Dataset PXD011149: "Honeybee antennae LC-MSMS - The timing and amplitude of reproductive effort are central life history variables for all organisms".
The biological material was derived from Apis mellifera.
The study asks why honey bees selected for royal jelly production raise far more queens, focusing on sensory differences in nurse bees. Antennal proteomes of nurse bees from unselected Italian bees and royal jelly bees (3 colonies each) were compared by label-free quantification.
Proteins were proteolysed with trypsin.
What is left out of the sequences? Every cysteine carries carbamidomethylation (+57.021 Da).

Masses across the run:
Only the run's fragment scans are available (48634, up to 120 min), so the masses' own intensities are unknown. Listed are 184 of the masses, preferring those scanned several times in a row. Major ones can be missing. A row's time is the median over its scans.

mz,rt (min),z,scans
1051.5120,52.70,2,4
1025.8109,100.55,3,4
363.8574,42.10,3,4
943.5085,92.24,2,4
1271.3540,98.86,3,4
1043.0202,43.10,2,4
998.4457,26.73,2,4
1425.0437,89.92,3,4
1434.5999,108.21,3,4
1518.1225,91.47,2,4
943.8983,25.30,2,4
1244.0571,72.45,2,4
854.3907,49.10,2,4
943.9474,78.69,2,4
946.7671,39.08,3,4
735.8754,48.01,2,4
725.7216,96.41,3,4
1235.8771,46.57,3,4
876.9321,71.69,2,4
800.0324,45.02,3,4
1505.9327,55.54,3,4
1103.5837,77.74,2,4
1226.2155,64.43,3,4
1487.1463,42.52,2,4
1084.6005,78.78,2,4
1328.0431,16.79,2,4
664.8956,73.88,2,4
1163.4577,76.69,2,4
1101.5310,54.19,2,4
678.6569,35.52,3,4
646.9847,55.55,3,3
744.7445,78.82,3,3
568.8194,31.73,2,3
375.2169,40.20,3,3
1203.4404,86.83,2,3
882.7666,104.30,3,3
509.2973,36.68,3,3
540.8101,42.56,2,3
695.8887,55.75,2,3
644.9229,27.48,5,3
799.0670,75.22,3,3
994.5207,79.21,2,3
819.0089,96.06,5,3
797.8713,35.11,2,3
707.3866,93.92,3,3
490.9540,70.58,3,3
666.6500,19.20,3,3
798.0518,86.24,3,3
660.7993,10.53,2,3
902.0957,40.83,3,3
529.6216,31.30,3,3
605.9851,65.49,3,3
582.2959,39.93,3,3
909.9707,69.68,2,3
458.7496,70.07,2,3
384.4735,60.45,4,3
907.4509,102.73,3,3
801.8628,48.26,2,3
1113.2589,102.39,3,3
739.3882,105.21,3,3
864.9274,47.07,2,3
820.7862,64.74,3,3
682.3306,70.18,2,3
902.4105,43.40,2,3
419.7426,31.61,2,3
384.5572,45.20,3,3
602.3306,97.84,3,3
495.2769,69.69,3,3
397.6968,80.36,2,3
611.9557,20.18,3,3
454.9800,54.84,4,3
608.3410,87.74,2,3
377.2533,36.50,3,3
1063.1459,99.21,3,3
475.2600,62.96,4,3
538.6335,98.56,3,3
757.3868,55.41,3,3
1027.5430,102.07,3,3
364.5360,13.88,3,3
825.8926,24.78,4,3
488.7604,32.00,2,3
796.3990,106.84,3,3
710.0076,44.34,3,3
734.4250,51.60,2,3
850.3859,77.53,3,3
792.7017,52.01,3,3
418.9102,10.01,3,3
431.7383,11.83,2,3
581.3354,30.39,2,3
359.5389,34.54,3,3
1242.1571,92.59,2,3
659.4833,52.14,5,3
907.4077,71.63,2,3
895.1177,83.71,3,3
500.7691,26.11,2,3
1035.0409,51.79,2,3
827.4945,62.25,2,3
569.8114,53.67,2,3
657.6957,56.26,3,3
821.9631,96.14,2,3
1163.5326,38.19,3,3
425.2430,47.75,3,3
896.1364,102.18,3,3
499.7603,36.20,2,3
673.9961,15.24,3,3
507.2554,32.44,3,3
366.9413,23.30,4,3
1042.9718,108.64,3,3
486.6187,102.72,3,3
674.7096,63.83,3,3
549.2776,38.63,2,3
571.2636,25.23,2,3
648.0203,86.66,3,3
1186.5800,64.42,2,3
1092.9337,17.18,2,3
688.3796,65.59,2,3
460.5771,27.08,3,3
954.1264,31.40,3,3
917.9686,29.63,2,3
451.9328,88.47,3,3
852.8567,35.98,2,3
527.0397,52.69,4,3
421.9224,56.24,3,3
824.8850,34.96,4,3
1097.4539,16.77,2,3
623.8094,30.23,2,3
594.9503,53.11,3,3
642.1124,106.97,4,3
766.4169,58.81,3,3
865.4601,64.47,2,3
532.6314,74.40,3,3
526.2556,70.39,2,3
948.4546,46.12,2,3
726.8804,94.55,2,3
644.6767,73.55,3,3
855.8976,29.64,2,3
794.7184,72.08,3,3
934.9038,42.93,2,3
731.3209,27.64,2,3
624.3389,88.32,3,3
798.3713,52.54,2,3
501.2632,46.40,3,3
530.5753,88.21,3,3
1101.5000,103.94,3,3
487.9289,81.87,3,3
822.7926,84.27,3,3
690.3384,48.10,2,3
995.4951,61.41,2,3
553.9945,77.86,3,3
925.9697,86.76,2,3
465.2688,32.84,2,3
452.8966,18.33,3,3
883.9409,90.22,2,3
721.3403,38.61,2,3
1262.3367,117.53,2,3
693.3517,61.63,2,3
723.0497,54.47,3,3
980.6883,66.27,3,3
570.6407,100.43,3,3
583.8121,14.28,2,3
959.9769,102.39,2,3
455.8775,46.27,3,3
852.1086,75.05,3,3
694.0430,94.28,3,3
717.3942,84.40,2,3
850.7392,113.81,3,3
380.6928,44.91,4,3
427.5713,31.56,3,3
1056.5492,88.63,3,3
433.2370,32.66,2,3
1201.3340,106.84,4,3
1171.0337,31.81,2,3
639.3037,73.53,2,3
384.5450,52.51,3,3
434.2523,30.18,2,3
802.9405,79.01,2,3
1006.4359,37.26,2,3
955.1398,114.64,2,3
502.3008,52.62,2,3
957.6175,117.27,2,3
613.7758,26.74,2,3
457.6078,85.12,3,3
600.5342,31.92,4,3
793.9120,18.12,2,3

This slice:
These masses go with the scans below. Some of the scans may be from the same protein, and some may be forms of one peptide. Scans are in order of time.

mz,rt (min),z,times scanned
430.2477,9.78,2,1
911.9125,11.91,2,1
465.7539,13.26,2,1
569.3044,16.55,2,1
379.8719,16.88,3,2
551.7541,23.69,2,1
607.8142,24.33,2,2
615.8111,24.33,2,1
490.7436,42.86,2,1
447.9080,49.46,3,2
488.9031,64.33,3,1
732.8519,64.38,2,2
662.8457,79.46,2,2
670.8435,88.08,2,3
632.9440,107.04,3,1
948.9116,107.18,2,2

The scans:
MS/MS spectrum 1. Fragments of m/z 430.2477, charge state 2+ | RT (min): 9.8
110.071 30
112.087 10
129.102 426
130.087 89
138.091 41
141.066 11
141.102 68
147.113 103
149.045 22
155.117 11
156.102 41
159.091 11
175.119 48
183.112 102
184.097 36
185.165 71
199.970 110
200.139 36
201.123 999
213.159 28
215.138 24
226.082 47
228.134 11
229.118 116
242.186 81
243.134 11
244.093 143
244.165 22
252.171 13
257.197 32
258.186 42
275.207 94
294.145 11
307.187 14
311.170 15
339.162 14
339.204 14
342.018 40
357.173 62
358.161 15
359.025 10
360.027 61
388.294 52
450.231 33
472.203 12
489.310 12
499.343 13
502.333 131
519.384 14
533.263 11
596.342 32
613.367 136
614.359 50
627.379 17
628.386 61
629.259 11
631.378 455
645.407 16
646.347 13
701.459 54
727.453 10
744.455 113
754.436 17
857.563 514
Peak identities:
m/z 147.113: y1
m/z 275.207: y2
m/z 388.294: y3
m/z 502.333: y4
m/z 631.378: y5
m/z 744.455: y6
m/z 229.118: b2
m/z 358.161: b3
m/z 472.203: b4
m/z 129.102: y1-H2O
m/z 130.087: y1-NH3
m/z 257.197: y2-H2O
m/z 613.367: y5-H2O
m/z 307.187: y5-H2O 2+
m/z 201.123: a2
m/z 200.139: int. NL-CO
m/z 215.138: int. LE-CO
m/z 226.082: int. EN-H2O
m/z 228.134: int. NL
m/z 242.186: int. LK
m/z 243.134: int. LE
m/z 244.093: int. EN
Proposed peptide: DLENLKK [fairly high]
Protein: Multiple inositol polyphosphate phosphatase 1 (LOC100577002, A0A7M7GS32)

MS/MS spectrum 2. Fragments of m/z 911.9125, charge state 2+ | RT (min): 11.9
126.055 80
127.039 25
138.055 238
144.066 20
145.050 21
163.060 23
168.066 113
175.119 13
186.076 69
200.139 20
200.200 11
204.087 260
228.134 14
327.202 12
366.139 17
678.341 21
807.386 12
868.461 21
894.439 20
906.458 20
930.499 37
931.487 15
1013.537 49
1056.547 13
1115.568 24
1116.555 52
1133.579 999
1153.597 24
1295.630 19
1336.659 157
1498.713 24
Peak identities:
m/z 175.119: y1
m/z 228.134: b2
m/z 327.202: b3
m/z 200.139: a2
m/z 138.055: ox HexNAc fragment
m/z 144.066: ox HexNAc fragment
m/z 168.066: ox HexNAc-2H2O
m/z 186.076: ox HexNAc-H2O
m/z 204.087: ox HexNAc
m/z 366.139: ox HexHexNAc
m/z 930.499: Y0
m/z 1133.579: Y1
m/z 1336.659: Y2
m/z 1498.713: Y3
Proposed peptide: NLVEN(+892.32)VSR [fairly high]
Protein: Multiple inositol polyphosphate phosphatase 1 (LOC100577002, A0A7M7GS32)

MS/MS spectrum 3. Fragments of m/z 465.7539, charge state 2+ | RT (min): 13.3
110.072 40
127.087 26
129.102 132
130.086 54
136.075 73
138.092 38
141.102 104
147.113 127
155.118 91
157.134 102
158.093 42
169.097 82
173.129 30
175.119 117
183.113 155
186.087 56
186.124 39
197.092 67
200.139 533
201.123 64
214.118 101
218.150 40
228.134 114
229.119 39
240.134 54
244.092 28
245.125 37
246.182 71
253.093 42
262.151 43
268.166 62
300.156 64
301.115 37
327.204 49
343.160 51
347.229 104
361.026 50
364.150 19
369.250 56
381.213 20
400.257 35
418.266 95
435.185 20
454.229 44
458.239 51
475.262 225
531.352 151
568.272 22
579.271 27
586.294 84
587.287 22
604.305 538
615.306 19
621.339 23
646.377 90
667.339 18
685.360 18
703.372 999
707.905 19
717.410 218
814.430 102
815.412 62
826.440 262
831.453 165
Peak identities:
m/z 175.119: y1
m/z 262.151: y2
m/z 475.262: y4
m/z 604.305: y5
m/z 703.372: y6
m/z 228.134: b2
m/z 327.204: b3
m/z 158.093: y1-NH3
m/z 245.125: y2-NH3
m/z 458.239: y4-NH3
m/z 586.294: y5-H2O
m/z 685.360: y6-H2O
m/z 200.139: a2
m/z 201.123: int. VE-CO
m/z 229.119: int. VE
m/z 244.092: int. EN
m/z 343.160: int. VEN
Proposed peptide: NLVENVSR [high]
Protein: Multiple inositol polyphosphate phosphatase 1 (LOC100577002, A0A7M7GS32)
Apparently also in the isolation window: VNADLATVK [z=2] - y1 147.113, b2 214.118, y2 246.182, y3 347.229, y4 418.266, y5 531.352, y6 646.377, y7 717.410, y8 831.453

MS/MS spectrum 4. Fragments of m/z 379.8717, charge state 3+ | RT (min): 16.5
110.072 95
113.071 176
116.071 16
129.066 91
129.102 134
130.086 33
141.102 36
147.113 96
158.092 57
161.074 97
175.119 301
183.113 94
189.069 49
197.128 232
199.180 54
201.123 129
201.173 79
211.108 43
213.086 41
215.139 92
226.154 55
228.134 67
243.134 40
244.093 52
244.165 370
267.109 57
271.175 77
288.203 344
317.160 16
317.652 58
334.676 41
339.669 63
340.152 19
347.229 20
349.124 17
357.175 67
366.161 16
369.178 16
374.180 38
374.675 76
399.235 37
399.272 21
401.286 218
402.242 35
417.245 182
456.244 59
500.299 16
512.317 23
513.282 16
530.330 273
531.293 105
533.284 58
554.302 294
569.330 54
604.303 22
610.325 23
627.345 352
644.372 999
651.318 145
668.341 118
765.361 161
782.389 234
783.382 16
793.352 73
Peak identities:
m/z 175.119: y1
m/z 288.203: y2
m/z 417.245: y3
m/z 554.302: y4
m/z 668.341: y5
m/z 334.676: y5 2+
m/z 782.389: y6
m/z 243.134: b2
m/z 158.092: y1-NH3
m/z 271.175: y2-NH3
m/z 399.235: y3-H2O
m/z 651.318: y5-NH3
m/z 765.361: y6-NH3
m/z 215.139: a2
m/z 110.072: imm. H
Proposed peptide: EIINNHELR [high]
Protein: Multiple inositol polyphosphate phosphatase 1 (LOC100577002, A0A7M7GS32)

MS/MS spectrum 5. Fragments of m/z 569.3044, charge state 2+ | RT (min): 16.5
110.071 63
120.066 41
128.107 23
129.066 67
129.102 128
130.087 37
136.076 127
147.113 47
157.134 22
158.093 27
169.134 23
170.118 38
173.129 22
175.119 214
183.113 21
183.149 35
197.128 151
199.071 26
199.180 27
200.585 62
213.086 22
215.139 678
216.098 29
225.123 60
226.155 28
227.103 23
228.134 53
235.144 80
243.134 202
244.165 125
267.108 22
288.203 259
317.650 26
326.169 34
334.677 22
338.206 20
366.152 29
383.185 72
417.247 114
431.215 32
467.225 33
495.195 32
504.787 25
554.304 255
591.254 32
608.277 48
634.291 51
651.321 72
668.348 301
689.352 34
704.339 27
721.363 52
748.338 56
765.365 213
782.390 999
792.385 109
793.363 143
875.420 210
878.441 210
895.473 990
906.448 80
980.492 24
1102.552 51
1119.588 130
Same neutral mass as scan 4, in a different charge state and at about the same time. Recurring here: scan 4's b2, y1, y2, y3, y4, y5, y5 2+ and y6.
Peak identities:
m/z 175.119: y1
m/z 288.203: y2
m/z 417.247: y3
m/z 554.304: y4
m/z 668.348: y5
m/z 334.677: y5 2+
m/z 782.390: y6
m/z 895.473: y7
m/z 504.787: y8 2+
m/z 243.134: b2
m/z 721.363: b6
m/z 158.093: y1-NH3
m/z 651.321: y5-NH3
m/z 765.365: y6-NH3
m/z 383.185: y6-NH3 2+
m/z 878.441: y7-NH3
m/z 225.123: b2-H2O
m/z 338.206: b3-H2O
m/z 704.339: b6-NH3
m/z 215.139: a2
m/z 228.134: int. IN
m/z 267.108: int. HE
m/z 366.152: int. NNH
m/z 495.195: int. NNHE
m/z 110.071: imm. H
Proposed peptide: EIINNHELR [high]
Protein: Multiple inositol polyphosphate phosphatase 1 (LOC100577002, A0A7M7GS32)

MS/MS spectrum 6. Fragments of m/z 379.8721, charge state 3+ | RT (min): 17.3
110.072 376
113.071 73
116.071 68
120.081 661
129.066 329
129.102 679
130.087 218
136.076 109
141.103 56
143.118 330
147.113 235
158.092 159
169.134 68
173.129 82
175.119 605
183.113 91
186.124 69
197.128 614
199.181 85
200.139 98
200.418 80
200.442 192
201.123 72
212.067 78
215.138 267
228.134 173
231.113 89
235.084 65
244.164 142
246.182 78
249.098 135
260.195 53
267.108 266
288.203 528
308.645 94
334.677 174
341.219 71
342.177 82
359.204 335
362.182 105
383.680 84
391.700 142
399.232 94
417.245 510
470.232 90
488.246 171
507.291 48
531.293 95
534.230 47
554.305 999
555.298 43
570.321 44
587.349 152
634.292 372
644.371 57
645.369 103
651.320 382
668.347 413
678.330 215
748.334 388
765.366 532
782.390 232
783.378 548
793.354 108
The same neutral mass as scan 5, at another charge. The peaks in common include that scan's y1, y2, y3, y4, y5, y5 2+ and y6.
Peak identities:
m/z 175.119: y1
m/z 288.203: y2
m/z 417.245: y3
m/z 554.305: y4
m/z 668.347: y5
m/z 334.677: y5 2+
m/z 782.390: y6
m/z 391.700: y6 2+
m/z 158.092: y1-NH3
m/z 399.232: y3-H2O
m/z 651.320: y5-NH3
m/z 765.366: y6-NH3
m/z 215.138: a2
m/z 341.219: int. IIN
m/z 342.177: int. INN
m/z 110.072: imm. H
Proposed peptide: EIINNHELR [high]
Protein: Multiple inositol polyphosphate phosphatase 1 (LOC100577002, A0A7M7GS32)

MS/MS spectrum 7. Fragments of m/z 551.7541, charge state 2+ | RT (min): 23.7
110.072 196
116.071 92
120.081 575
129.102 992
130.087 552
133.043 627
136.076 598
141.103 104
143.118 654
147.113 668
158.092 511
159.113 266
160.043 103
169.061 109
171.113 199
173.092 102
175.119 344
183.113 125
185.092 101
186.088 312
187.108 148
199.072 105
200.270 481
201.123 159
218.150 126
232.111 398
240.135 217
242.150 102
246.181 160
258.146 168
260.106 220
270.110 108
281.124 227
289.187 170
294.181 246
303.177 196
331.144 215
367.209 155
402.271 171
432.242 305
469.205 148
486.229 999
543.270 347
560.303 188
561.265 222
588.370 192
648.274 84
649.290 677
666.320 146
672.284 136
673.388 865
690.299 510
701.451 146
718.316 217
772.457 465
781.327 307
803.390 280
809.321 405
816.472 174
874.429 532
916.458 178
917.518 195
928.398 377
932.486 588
Peak identities:
m/z 147.113: y1
m/z 294.181: y2
m/z 486.229: b4
m/z 649.290: b5
m/z 809.321: b6
m/z 129.102: y1-H2O
m/z 130.087: y1-NH3
m/z 928.398: y7-H2O
m/z 469.205: b4-NH3
m/z 781.327: a6
m/z 120.081: imm. F
m/z 133.043: imm. C(cam)
m/z 136.076: imm. Y
Proposed peptide: RDVDYCFK [high]
Protein: Multiple inositol polyphosphate phosphatase 1 (LOC100577002, A0A7M7GS32)

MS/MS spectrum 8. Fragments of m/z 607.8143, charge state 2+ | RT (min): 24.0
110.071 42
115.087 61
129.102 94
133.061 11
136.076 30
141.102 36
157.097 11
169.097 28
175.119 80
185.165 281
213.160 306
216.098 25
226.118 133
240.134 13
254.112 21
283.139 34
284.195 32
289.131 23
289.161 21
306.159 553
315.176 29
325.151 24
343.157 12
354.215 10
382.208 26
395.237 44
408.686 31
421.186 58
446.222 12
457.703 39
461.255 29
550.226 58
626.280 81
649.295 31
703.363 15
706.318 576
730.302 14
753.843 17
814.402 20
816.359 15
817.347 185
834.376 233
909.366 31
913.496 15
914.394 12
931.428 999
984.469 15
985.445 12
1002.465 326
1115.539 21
Peak identities:
m/z 175.119: y1
m/z 306.159: y2
m/z 421.186: y3
m/z 550.226: y4
m/z 649.295: y5
m/z 325.151: y5 2+
m/z 706.318: y6
m/z 834.376: y7
m/z 931.428: y8
m/z 1002.465: y9
m/z 1115.539: y10
m/z 213.160: b2
m/z 284.195: b3
m/z 289.131: y2-NH3
m/z 816.359: y7-H2O
m/z 817.347: y7-NH3
m/z 408.686: y7-H2O 2+
m/z 914.394: y8-NH3
m/z 457.703: y8-NH3 2+
m/z 985.445: y9-NH3
m/z 185.165: a2
m/z 129.102: int. GV-CO
m/z 141.102: int. AP-CO
m/z 157.097: int. GV
m/z 169.097: int. AP
m/z 226.118: int. PQ
m/z 283.139: int. PQG
m/z 382.208: int. PQGV
m/z 626.280: int. PQGVED
Proposed peptide: VLAPQGVEDMR [high]
Protein: Multiple inositol polyphosphate phosphatase 1 (LOC100577002, A0A7M7GS32)

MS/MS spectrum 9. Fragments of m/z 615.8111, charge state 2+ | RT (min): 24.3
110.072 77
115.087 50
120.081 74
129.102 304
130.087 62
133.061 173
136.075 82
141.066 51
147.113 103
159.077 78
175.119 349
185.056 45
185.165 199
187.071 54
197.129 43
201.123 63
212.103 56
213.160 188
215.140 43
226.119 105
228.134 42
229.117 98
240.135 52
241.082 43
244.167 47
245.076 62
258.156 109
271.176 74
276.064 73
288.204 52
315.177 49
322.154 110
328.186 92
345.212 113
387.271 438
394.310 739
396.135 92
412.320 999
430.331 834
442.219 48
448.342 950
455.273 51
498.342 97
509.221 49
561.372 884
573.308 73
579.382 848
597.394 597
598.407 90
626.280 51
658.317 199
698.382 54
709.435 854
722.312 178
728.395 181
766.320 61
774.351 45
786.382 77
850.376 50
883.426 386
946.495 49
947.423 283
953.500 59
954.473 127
Compared with scan 8, the neutral mass is about 15.99 Da heavier. The peaks in common include that scan's b2 and y1. Shifted by that mass: that scan's y2 to 322.154, y6 to 722.312, y7 to 850.376, y8 to 947.423.
Peak identities:
m/z 175.119: y1
m/z 322.154: y2
m/z 722.312: y6
m/z 850.376: y7
m/z 947.423: y8
m/z 213.160: b2
m/z 258.156: y2-CH4SO
m/z 658.317: y6-CH4SO
m/z 883.426: y8-CH4SO
m/z 185.165: a2
Proposed peptide: VLAPQGVEDM(+15.99)R [fairly high]
Protein: Multiple inositol polyphosphate phosphatase 1 (LOC100577002, A0A7M7GS32)

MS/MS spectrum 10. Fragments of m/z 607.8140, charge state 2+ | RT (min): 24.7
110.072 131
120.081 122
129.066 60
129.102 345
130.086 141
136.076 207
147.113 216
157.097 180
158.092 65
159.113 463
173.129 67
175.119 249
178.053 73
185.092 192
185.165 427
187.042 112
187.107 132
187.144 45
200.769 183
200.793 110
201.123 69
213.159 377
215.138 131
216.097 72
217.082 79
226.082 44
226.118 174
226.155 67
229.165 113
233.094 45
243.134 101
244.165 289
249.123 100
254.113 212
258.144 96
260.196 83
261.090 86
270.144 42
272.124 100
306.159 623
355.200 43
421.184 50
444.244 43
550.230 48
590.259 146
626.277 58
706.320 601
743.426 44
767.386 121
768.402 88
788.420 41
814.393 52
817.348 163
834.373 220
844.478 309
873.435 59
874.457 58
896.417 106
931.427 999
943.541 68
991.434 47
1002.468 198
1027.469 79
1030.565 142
Same precursor as scan 8. Recurring here: that scan's y1, y2, y3, y4, y6, y7, y8 and y9.
Peak identities:
m/z 175.119: y1
m/z 306.159: y2
m/z 421.184: y3
m/z 550.230: y4
m/z 706.320: y6
m/z 834.373: y7
m/z 931.427: y8
m/z 1002.468: y9
m/z 213.159: b2
m/z 158.092: y1-NH3
m/z 817.348: y7-NH3
m/z 185.165: a2
m/z 626.277: int. PQGVED
Proposed peptide: VLAPQGVEDMR [high]
Protein: Multiple inositol polyphosphate phosphatase 1 (LOC100577002, A0A7M7GS32)

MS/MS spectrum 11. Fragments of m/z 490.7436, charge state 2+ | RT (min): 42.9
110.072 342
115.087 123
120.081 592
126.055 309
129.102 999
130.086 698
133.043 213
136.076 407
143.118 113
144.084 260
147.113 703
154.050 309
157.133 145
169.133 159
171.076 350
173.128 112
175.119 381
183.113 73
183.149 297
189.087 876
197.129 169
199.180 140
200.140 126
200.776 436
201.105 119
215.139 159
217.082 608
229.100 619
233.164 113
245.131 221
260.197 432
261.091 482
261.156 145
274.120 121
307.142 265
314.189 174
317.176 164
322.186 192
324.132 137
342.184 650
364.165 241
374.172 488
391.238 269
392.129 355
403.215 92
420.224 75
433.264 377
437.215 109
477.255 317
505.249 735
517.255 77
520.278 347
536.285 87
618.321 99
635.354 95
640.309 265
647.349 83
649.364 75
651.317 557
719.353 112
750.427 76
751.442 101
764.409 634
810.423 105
Peak identities:
m/z 147.113: y1
m/z 260.197: y2
m/z 391.238: y3
m/z 520.278: y4
m/z 651.317: y5
m/z 764.409: y6
m/z 217.082: b2
m/z 129.102: y1-H2O
m/z 130.086: y1-NH3
m/z 189.087: a2
m/z 374.172: int. EIM
m/z 392.129: int. MEM
Proposed peptide: SEIMEMLK [high]
Protein: Multiple inositol polyphosphate phosphatase 1 (LOC100577002, A0A7M7GS32)

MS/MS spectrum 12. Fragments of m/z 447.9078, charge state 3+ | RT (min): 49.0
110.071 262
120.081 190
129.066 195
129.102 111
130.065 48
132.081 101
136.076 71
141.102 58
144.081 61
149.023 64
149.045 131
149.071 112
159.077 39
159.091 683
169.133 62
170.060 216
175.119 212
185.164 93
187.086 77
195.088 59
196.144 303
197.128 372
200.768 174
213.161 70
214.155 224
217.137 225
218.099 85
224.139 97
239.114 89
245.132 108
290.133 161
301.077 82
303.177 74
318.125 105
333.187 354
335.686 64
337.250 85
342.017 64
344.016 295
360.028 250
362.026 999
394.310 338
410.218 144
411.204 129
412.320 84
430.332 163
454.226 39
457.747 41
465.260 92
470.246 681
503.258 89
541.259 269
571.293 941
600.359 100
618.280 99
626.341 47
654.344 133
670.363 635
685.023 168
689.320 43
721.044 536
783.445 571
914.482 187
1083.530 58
Peak identities:
m/z 175.119: y1
m/z 333.187: y3
m/z 470.246: y4
m/z 571.293: y5
m/z 670.363: y6
m/z 335.686: y6 2+
m/z 783.445: y7
m/z 914.482: y8
m/z 457.747: y8 2+
m/z 1083.530: y9-NH3
m/z 224.139: b2-H2O
m/z 410.218: b3-H2O
m/z 411.204: b3-NH3
m/z 541.259: b4-H2O
m/z 654.344: b5-H2O
m/z 214.155: a2
m/z 159.077: int. GT
m/z 185.164: int. LV-CO
m/z 195.088: int. HG
m/z 213.161: int. LV
m/z 217.137: int. ML-CO
m/z 239.114: int. TH
m/z 245.132: int. ML
m/z 290.133: int. WM-CO
m/z 318.125: int. WM
m/z 110.071: imm. H
m/z 159.091: imm. W
Proposed peptide: QIWMLVTHGTR [high]
Protein: Multiple inositol polyphosphate phosphatase 1 (LOC100577002, A0A7M7GS32)

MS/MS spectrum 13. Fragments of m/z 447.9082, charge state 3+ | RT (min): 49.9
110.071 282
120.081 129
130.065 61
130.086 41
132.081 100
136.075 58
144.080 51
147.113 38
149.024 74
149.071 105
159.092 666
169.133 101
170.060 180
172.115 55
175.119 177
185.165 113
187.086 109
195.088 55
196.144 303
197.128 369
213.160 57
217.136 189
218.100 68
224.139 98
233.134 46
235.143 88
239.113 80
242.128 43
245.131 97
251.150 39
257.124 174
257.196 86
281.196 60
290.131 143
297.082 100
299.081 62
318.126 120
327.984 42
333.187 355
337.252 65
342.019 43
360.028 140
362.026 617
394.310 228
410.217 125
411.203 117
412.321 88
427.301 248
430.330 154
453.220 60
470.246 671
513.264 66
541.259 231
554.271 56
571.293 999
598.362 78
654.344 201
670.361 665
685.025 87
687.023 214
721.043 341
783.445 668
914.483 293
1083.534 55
The same precursor as scan 12. Shared peaks include that scan's y1, y3, y4, y5, y6, y7 and y8.
Peak identities:
m/z 175.119: y1
m/z 333.187: y3
m/z 470.246: y4
m/z 571.293: y5
m/z 670.361: y6
m/z 783.445: y7
m/z 914.483: y8
m/z 453.220: y4-NH3
m/z 554.271: y5-NH3
m/z 1083.534: y9-NH3
m/z 224.139: b2-H2O
m/z 410.217: b3-H2O
m/z 411.203: b3-NH3
m/z 541.259: b4-H2O
m/z 654.344: b5-H2O
m/z 185.165: int. LV-CO
m/z 195.088: int. HG
m/z 213.160: int. LV
m/z 217.136: int. ML-CO
m/z 239.113: int. TH
m/z 245.131: int. ML
m/z 290.131: int. WM-CO
m/z 318.126: int. WM
m/z 110.071: imm. H
m/z 159.092: imm. W
Proposed peptide: QIWMLVTHGTR [high]
Protein: Multiple inositol polyphosphate phosphatase 1 (LOC100577002, A0A7M7GS32)

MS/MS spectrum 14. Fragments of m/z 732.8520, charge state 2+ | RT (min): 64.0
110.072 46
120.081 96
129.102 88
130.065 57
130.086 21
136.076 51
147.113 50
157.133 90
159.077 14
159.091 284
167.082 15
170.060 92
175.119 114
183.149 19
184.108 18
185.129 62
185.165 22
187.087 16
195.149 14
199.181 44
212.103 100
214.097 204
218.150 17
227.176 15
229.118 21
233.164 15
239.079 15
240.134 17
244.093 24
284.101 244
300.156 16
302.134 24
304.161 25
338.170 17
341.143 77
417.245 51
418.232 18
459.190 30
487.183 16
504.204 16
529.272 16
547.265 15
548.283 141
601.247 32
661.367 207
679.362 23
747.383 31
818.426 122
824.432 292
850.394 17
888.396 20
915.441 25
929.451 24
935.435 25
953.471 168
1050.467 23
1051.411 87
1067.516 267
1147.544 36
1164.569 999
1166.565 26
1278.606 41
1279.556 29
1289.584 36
Peak identities:
m/z 175.119: y1
m/z 304.161: y2
m/z 417.245: y3
m/z 548.283: y4
m/z 661.367: y5
m/z 824.432: y6
m/z 953.471: y7
m/z 1067.516: y8
m/z 1164.569: y9
m/z 1278.606: y10
m/z 1147.544: y9-NH3
m/z 284.101: b2-NH3
m/z 184.108: int. NP-CO
m/z 212.103: int. NP
m/z 244.093: int. NE
m/z 341.143: int. PNE
m/z 504.204: int. PNEY
m/z 136.076: imm. Y
m/z 159.091: imm. W
Proposed peptide: WNPNEYLMIER [high]
Protein: Multiple inositol polyphosphate phosphatase 1 (LOC100577002, A0A7M7GS32)

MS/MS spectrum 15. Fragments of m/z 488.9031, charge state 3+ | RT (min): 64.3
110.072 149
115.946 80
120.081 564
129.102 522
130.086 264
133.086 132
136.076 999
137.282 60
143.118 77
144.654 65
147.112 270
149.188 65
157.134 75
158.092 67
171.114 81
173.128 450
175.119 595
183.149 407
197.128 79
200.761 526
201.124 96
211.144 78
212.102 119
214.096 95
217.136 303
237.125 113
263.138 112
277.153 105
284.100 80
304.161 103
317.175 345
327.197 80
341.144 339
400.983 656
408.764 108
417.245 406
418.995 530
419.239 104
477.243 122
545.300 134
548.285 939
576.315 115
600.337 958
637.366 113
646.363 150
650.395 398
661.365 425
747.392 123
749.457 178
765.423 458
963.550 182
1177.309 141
The same neutral mass as scan 14, at another charge and at about the same time. Shared peaks include that scan's y1, y2, y3, y4 and y5.
Peak identities:
m/z 175.119: y1
m/z 304.161: y2
m/z 417.245: y3
m/z 548.285: y4
m/z 661.365: y5
m/z 477.243: y7 2+
m/z 158.092: y1-NH3
m/z 284.100: b2-NH3
m/z 341.144: int. PNE
m/z 136.076: imm. Y
Proposed peptide: WNPNEYLMIER [high]
Protein: Multiple inositol polyphosphate phosphatase 1 (LOC100577002, A0A7M7GS32)

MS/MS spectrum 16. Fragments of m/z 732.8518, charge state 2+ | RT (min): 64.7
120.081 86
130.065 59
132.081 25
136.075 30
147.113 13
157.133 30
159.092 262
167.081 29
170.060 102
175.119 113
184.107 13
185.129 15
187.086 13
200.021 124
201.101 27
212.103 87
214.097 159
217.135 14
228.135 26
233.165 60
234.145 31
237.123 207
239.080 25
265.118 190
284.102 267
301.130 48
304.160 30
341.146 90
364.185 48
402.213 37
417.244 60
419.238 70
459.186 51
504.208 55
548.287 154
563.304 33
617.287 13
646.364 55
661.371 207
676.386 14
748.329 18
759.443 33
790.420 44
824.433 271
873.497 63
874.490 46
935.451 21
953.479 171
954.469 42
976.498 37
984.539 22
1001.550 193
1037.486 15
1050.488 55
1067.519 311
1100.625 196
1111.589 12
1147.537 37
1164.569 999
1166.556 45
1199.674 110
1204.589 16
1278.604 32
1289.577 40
The same precursor as scan 14. The peaks in common include scan 14's y3, y4, y5, y6, y7, y8, y9 and y10.
Peak identities:
m/z 175.119: y1
m/z 304.160: y2
m/z 417.244: y3
m/z 548.287: y4
m/z 661.371: y5
m/z 824.433: y6
m/z 953.479: y7
m/z 1067.519: y8
m/z 1164.569: y9
m/z 1278.604: y10
m/z 301.130: b2
m/z 1050.488: y8-NH3
m/z 1147.537: y9-NH3
m/z 284.102: b2-NH3
m/z 184.107: int. NP-CO
m/z 212.103: int. NP
m/z 341.146: int. PNE
m/z 504.208: int. PNEY
m/z 748.329: int. PNEYLM
m/z 136.075: imm. Y
m/z 159.092: imm. W
Proposed peptide: WNPNEYLMIER [high]
Protein: Multiple inositol polyphosphate phosphatase 1 (LOC100577002, A0A7M7GS32)
Apparently also in the isolation window: TYVVQNINLPFR [z=2] - b2 265.118, b3 364.185, y3 419.238, y5 646.364, y7 873.497, y8 1001.550, y9 1100.625

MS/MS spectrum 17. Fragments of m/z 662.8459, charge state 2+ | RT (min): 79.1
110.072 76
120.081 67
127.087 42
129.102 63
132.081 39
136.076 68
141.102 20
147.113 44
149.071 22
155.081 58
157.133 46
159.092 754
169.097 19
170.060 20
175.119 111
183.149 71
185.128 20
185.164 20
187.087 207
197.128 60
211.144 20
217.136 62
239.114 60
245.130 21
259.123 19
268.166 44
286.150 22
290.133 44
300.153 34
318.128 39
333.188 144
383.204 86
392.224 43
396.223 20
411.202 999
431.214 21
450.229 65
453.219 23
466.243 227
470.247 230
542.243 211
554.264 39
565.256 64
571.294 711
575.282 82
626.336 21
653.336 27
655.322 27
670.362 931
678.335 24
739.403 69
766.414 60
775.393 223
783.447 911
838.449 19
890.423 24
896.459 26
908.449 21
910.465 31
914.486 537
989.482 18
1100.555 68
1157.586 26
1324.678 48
Compared with scan 12, this peptide measures about 17.02 Da lighter. Shared peaks include scan 12's y1, y3, y4, y5, y6, y7 and y8.
Peak identities:
m/z 175.119: y1
m/z 333.188: y3
m/z 470.247: y4
m/z 571.294: y5
m/z 286.150: y5 2+
m/z 670.362: y6
m/z 783.447: y7
m/z 392.224: y7 2+
m/z 914.486: y8
m/z 411.202: b3
m/z 542.243: b4
m/z 655.322: b5
m/z 453.219: y4-NH3
m/z 554.264: y5-NH3
m/z 653.336: y6-NH3
m/z 766.414: y7-NH3
m/z 197.128: a2
m/z 383.204: a3
m/z 1324.678: precursor
m/z 217.136: int. ML-CO
m/z 239.114: int. TH
m/z 245.130: int. ML
m/z 290.133: int. WM-CO
m/z 318.128: int. WM
m/z 431.214: int. IWM
m/z 110.072: imm. H
m/z 159.092: imm. W
Proposed peptide: (-17.03)-QIWMLVTHGTR [high]
Protein: Multiple inositol polyphosphate phosphatase 1 (LOC100577002, A0A7M7GS32)
Apparently also in the isolation window: AIAELGIYPAVDPLDSTSR [z=3] - b2 185.128, y4 450.229, y5 565.256, y7 775.393, y8 890.423, y9 989.482, y11 1157.586

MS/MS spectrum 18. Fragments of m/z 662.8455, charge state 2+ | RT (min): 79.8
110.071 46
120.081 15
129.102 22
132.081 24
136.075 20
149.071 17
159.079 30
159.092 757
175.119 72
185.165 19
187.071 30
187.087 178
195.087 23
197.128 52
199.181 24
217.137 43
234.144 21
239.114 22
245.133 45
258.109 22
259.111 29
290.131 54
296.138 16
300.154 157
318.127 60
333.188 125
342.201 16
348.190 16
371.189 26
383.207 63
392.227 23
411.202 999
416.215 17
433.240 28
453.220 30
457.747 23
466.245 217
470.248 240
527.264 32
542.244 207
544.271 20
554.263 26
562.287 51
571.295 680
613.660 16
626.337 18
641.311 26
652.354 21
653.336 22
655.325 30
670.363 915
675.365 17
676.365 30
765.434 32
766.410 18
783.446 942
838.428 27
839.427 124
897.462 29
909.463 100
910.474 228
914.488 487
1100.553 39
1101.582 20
The same precursor as scan 17. Recurring here: scan 17's y1, y3, y4, y5, y6, y7, y7 2+ and y8.
Peak identities:
m/z 175.119: y1
m/z 333.188: y3
m/z 470.248: y4
m/z 571.295: y5
m/z 670.363: y6
m/z 783.446: y7
m/z 392.227: y7 2+
m/z 914.488: y8
m/z 457.747: y8 2+
m/z 411.202: b3
m/z 542.244: b4
m/z 655.325: b5
m/z 453.220: y4-NH3
m/z 554.263: y5-NH3
m/z 652.354: y6-H2O
m/z 653.336: y6-NH3
m/z 765.434: y7-H2O
m/z 897.462: y8-NH3
m/z 197.128: a2
m/z 383.207: a3
m/z 195.087: int. HG
m/z 217.137: int. ML-CO
m/z 239.114: int. TH
m/z 245.133: int. ML
m/z 290.131: int. WM-CO
m/z 296.138: int. THG
m/z 318.127: int. WM
m/z 110.071: imm. H
m/z 159.092: imm. W
Proposed peptide: (-17.03)-QIWMLVTHGTR [high]
Protein: Multiple inositol polyphosphate phosphatase 1 (LOC100577002, A0A7M7GS32)
Apparently also in the isolation window: ADLIAYIEQASK [z=2] - b2 187.071, y2 234.144, b3 300.154, y4 433.240, y5 562.287, y6 675.365, y7 838.428, y8 909.463

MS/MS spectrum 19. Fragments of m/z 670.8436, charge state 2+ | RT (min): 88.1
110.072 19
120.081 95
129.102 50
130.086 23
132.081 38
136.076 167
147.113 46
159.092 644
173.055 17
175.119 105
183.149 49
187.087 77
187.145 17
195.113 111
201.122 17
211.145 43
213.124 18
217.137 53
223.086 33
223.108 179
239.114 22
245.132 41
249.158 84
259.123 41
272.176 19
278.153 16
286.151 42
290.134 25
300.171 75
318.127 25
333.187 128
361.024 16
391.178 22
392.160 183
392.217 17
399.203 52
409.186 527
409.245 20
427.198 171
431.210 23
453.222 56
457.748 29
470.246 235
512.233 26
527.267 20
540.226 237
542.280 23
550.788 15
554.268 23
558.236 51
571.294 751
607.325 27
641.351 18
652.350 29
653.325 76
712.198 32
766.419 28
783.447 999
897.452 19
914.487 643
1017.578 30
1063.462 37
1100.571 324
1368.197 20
Compared with scan 17, this peptide measures about 16.00 Da heavier. Shared peaks include that scan's y1, y3, y4, y5, y5 2+, y7 and y8. Shifted by that mass: scan 17's b3 to 427.198, b4 to 558.236.
Peak identities:
m/z 175.119: y1
m/z 333.187: y3
m/z 470.246: y4
m/z 571.294: y5
m/z 286.151: y5 2+
m/z 783.447: y7
m/z 914.487: y8
m/z 457.748: y8 2+
m/z 427.198: b3
m/z 558.236: b4
m/z 453.222: y4-NH3
m/z 554.268: y5-NH3
m/z 652.350: y6-H2O
m/z 766.419: y7-NH3
m/z 409.186: b3-H2O
m/z 540.226: b4-H2O
m/z 399.203: a3
m/z 201.122: int. VT
m/z 217.137: int. ML-CO
m/z 239.114: int. TH
m/z 245.132: int. ML
m/z 110.072: imm. H
m/z 159.092: imm. W
Proposed peptide: (-17.03)-QIW(+15.99)MLVTHGTR [high]
Protein: Multiple inositol polyphosphate phosphatase 1 (LOC100577002, A0A7M7GS32)

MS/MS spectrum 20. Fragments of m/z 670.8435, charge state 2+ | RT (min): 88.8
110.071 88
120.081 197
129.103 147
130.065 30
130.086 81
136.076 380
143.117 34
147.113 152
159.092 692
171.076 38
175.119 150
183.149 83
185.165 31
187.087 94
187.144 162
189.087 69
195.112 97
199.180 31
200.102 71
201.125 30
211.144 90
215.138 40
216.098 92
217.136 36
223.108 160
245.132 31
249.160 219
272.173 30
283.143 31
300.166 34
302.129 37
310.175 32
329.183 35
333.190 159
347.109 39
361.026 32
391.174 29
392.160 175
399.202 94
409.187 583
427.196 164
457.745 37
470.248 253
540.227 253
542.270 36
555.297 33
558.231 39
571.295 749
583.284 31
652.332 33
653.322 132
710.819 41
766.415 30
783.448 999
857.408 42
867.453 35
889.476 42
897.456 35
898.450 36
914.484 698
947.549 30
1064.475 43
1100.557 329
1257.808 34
The same precursor as scan 19. The peaks in common include that scan's b4, y1, y3, y4, y5, y7, y8 and y8 2+.
Peak identities:
m/z 175.119: y1
m/z 333.190: y3
m/z 470.248: y4
m/z 571.295: y5
m/z 783.448: y7
m/z 914.484: y8
m/z 457.745: y8 2+
m/z 427.196: b3
m/z 558.231: b4
m/z 766.415: y7-NH3
m/z 897.456: y8-NH3
m/z 409.187: b3-H2O
m/z 540.227: b4-H2O
m/z 653.322: b5-H2O
m/z 399.202: a3
m/z 201.125: int. VT
m/z 217.136: int. ML-CO
m/z 245.132: int. ML
m/z 110.071: imm. H
m/z 159.092: imm. W
Proposed peptide: (-17.03)-QIW(+15.99)MLVTHGTR [high]
Protein: Multiple inositol polyphosphate phosphatase 1 (LOC100577002, A0A7M7GS32)

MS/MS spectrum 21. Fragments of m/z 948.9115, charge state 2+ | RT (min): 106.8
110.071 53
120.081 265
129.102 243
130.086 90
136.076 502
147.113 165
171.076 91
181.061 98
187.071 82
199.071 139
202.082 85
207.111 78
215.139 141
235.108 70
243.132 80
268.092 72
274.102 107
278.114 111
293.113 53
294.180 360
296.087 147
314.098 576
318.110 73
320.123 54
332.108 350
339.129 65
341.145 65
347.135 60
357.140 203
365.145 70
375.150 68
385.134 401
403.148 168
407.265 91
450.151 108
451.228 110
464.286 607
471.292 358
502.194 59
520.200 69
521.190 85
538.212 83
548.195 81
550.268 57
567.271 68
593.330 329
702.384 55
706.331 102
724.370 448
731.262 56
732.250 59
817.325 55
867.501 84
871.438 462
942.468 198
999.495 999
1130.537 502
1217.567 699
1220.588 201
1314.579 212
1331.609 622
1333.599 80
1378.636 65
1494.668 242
Peak identities:
m/z 147.113: y1
m/z 294.180: y2
m/z 407.265: y3
m/z 464.286: y4
m/z 593.330: y5
m/z 724.370: y6
m/z 871.438: y7
m/z 942.468: y8
m/z 999.495: y9
m/z 1130.537: y10
m/z 1217.567: y11
m/z 1331.609: y12
m/z 1494.668: y13
m/z 332.108: b3
m/z 403.148: b4
m/z 129.102: y1-H2O
m/z 130.086: y1-NH3
m/z 1314.579: y12-NH3
m/z 199.071: b2-H2O
m/z 314.098: b3-H2O
m/z 385.134: b4-H2O
m/z 548.195: b5-H2O
m/z 375.150: a4
m/z 187.071: int. DA
m/z 202.082: int. NS
m/z 207.111: int. AY-CO
m/z 235.108: int. AY
m/z 274.102: int. SDA
m/z 278.114: int. YN
m/z 318.110: int. MEG
m/z 347.135: int. SMGA
m/z 365.145: int. YNS
m/z 120.081: imm. F
m/z 136.076: imm. Y
Proposed peptide: ESDAYNSMGAFMEGLFK [high]
Protein: Multiple inositol polyphosphate phosphatase 1 (LOC100577002, A0A7M7GS32)

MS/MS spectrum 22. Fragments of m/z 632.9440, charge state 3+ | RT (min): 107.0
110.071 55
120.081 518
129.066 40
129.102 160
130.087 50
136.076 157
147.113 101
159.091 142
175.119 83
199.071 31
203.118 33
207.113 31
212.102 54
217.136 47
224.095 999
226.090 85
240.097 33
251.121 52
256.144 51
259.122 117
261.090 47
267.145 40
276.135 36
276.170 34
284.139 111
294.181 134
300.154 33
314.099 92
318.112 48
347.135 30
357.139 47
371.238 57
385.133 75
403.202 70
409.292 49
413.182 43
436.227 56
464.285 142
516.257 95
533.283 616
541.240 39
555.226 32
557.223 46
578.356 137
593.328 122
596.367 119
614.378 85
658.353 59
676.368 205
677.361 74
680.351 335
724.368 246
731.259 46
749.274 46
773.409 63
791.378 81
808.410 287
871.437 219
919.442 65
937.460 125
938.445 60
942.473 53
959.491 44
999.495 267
The same neutral mass as scan 21, at another charge and at about the same time. Shared peaks include scan 21's y1, y2, y4, y5, y6, y7, y8 and y9.
Peak identities:
m/z 147.113: y1
m/z 294.181: y2
m/z 464.285: y4
m/z 593.328: y5
m/z 724.368: y6
m/z 871.437: y7
m/z 436.227: y7 2+
m/z 942.473: y8
m/z 999.495: y9
m/z 129.102: y1-H2O
m/z 130.087: y1-NH3
m/z 199.071: b2-H2O
m/z 314.099: b3-H2O
m/z 385.133: b4-H2O
m/z 749.274: b7-H2O
m/z 276.135: int. GAF
m/z 300.154: int. EGL
m/z 318.112: int. MEG
m/z 347.135: int. SMGA
m/z 120.081: imm. F
m/z 136.076: imm. Y
Proposed peptide: ESDAYNSMGAFMEGLFK [high]
Protein: Multiple inositol polyphosphate phosphatase 1 (LOC100577002, A0A7M7GS32)
Apparently also in the isolation window: KFELSAPWEQFPNFR [z=3] - y1 175.119, b2 276.170, y4 533.283, b6 676.368, y5 680.351, y6 808.410, b8 959.491

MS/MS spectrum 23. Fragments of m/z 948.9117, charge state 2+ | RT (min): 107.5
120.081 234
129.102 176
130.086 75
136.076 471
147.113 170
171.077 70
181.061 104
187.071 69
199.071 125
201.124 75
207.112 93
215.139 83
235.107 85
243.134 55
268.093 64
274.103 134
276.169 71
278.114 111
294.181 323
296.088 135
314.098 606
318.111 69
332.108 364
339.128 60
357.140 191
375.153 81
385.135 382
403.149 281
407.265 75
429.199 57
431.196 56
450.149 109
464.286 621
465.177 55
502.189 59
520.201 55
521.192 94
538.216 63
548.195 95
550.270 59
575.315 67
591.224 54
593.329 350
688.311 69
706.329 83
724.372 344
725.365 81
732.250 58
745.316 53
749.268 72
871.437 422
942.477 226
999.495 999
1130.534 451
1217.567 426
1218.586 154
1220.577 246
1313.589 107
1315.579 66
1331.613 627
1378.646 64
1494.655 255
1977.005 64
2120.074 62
Same precursor as scan 21. Shared peaks include that scan's y5, y6, y7, y8, y9, y10, y11 and y12.
Peak identities:
m/z 147.113: y1
m/z 294.181: y2
m/z 407.265: y3
m/z 464.286: y4
m/z 593.329: y5
m/z 724.372: y6
m/z 871.437: y7
m/z 942.477: y8
m/z 999.495: y9
m/z 1130.534: y10
m/z 1217.567: y11
m/z 1331.613: y12
m/z 332.108: b3
m/z 403.149: b4
m/z 129.102: y1-H2O
m/z 130.086: y1-NH3
m/z 276.169: y2-H2O
m/z 575.315: y5-H2O
m/z 1313.589: y12-H2O
m/z 199.071: b2-H2O
m/z 314.098: b3-H2O
m/z 385.135: b4-H2O
m/z 548.195: b5-H2O
m/z 749.268: b7-H2O
m/z 375.153: a4
m/z 187.071: int. DA
m/z 207.112: int. AY-CO
m/z 235.107: int. AY
m/z 274.103: int. SDA
m/z 278.114: int. YN
m/z 318.111: int. MEG
m/z 431.196: int. MEGL
m/z 465.177: int. FMEG
m/z 120.081: imm. F
m/z 136.076: imm. Y
Proposed peptide: ESDAYNSMGAFMEGLFK [high]
Protein: Multiple inositol polyphosphate phosphatase 1 (LOC100577002, A0A7M7GS32)

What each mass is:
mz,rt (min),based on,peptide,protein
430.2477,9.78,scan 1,DLENLKK,Multiple inositol polyphosphate phosphatase 1 (A0A7M7GS32)
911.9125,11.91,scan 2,NLVEN(+892.32)VSR,Multiple inositol polyphosphate phosphatase 1 (A0A7M7GS32)
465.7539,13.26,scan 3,NLVENVSR,Multiple inositol polyphosphate phosphatase 1 (A0A7M7GS32)
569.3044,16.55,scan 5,EIINNHELR,Multiple inositol polyphosphate phosphatase 1 (A0A7M7GS32)
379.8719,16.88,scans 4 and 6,EIINNHELR,Multiple inositol polyphosphate phosphatase 1 (A0A7M7GS32)
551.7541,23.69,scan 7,RDVDYCFK,Multiple inositol polyphosphate phosphatase 1 (A0A7M7GS32)
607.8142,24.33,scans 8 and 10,VLAPQGVEDMR,Multiple inositol polyphosphate phosphatase 1 (A0A7M7GS32)
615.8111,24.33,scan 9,VLAPQGVEDM(+15.99)R,Multiple inositol polyphosphate phosphatase 1 (A0A7M7GS32)
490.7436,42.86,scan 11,SEIMEMLK,Multiple inositol polyphosphate phosphatase 1 (A0A7M7GS32)
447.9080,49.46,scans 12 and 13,QIWMLVTHGTR,Multiple inositol polyphosphate phosphatase 1 (A0A7M7GS32)
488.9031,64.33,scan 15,WNPNEYLMIER,Multiple inositol polyphosphate phosphatase 1 (A0A7M7GS32)
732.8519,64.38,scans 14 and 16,WNPNEYLMIER,Multiple inositol polyphosphate phosphatase 1 (A0A7M7GS32)
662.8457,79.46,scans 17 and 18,(-17.03)-QIWMLVTHGTR,Multiple inositol polyphosphate phosphatase 1 (A0A7M7GS32)
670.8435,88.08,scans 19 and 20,(-17.03)-QIW(+15.99)MLVTHGTR,Multiple inositol polyphosphate phosphatase 1 (A0A7M7GS32)
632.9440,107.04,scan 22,ESDAYNSMGAFMEGLFK,Multiple inositol polyphosphate phosphatase 1 (A0A7M7GS32)
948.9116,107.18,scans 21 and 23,ESDAYNSMGAFMEGLFK,Multiple inositol polyphosphate phosphatase 1 (A0A7M7GS32)

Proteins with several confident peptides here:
- Scans 1, 2, 3, 4, 5, 6, 7, 8, 9, 10, 11, 12, 13, 14, 15, 16, 17, 18, 19, 20, 21, 22 and 23: 9 peptides of Multiple inositol polyphosphate phosphatase 1 (LOC100577002, A0A7M7GS32). These scans cover residues 18-25, 59-69, 74-81, 88-96, 105-122, 125-135, 166-182 and 231-238 of its 466 residues.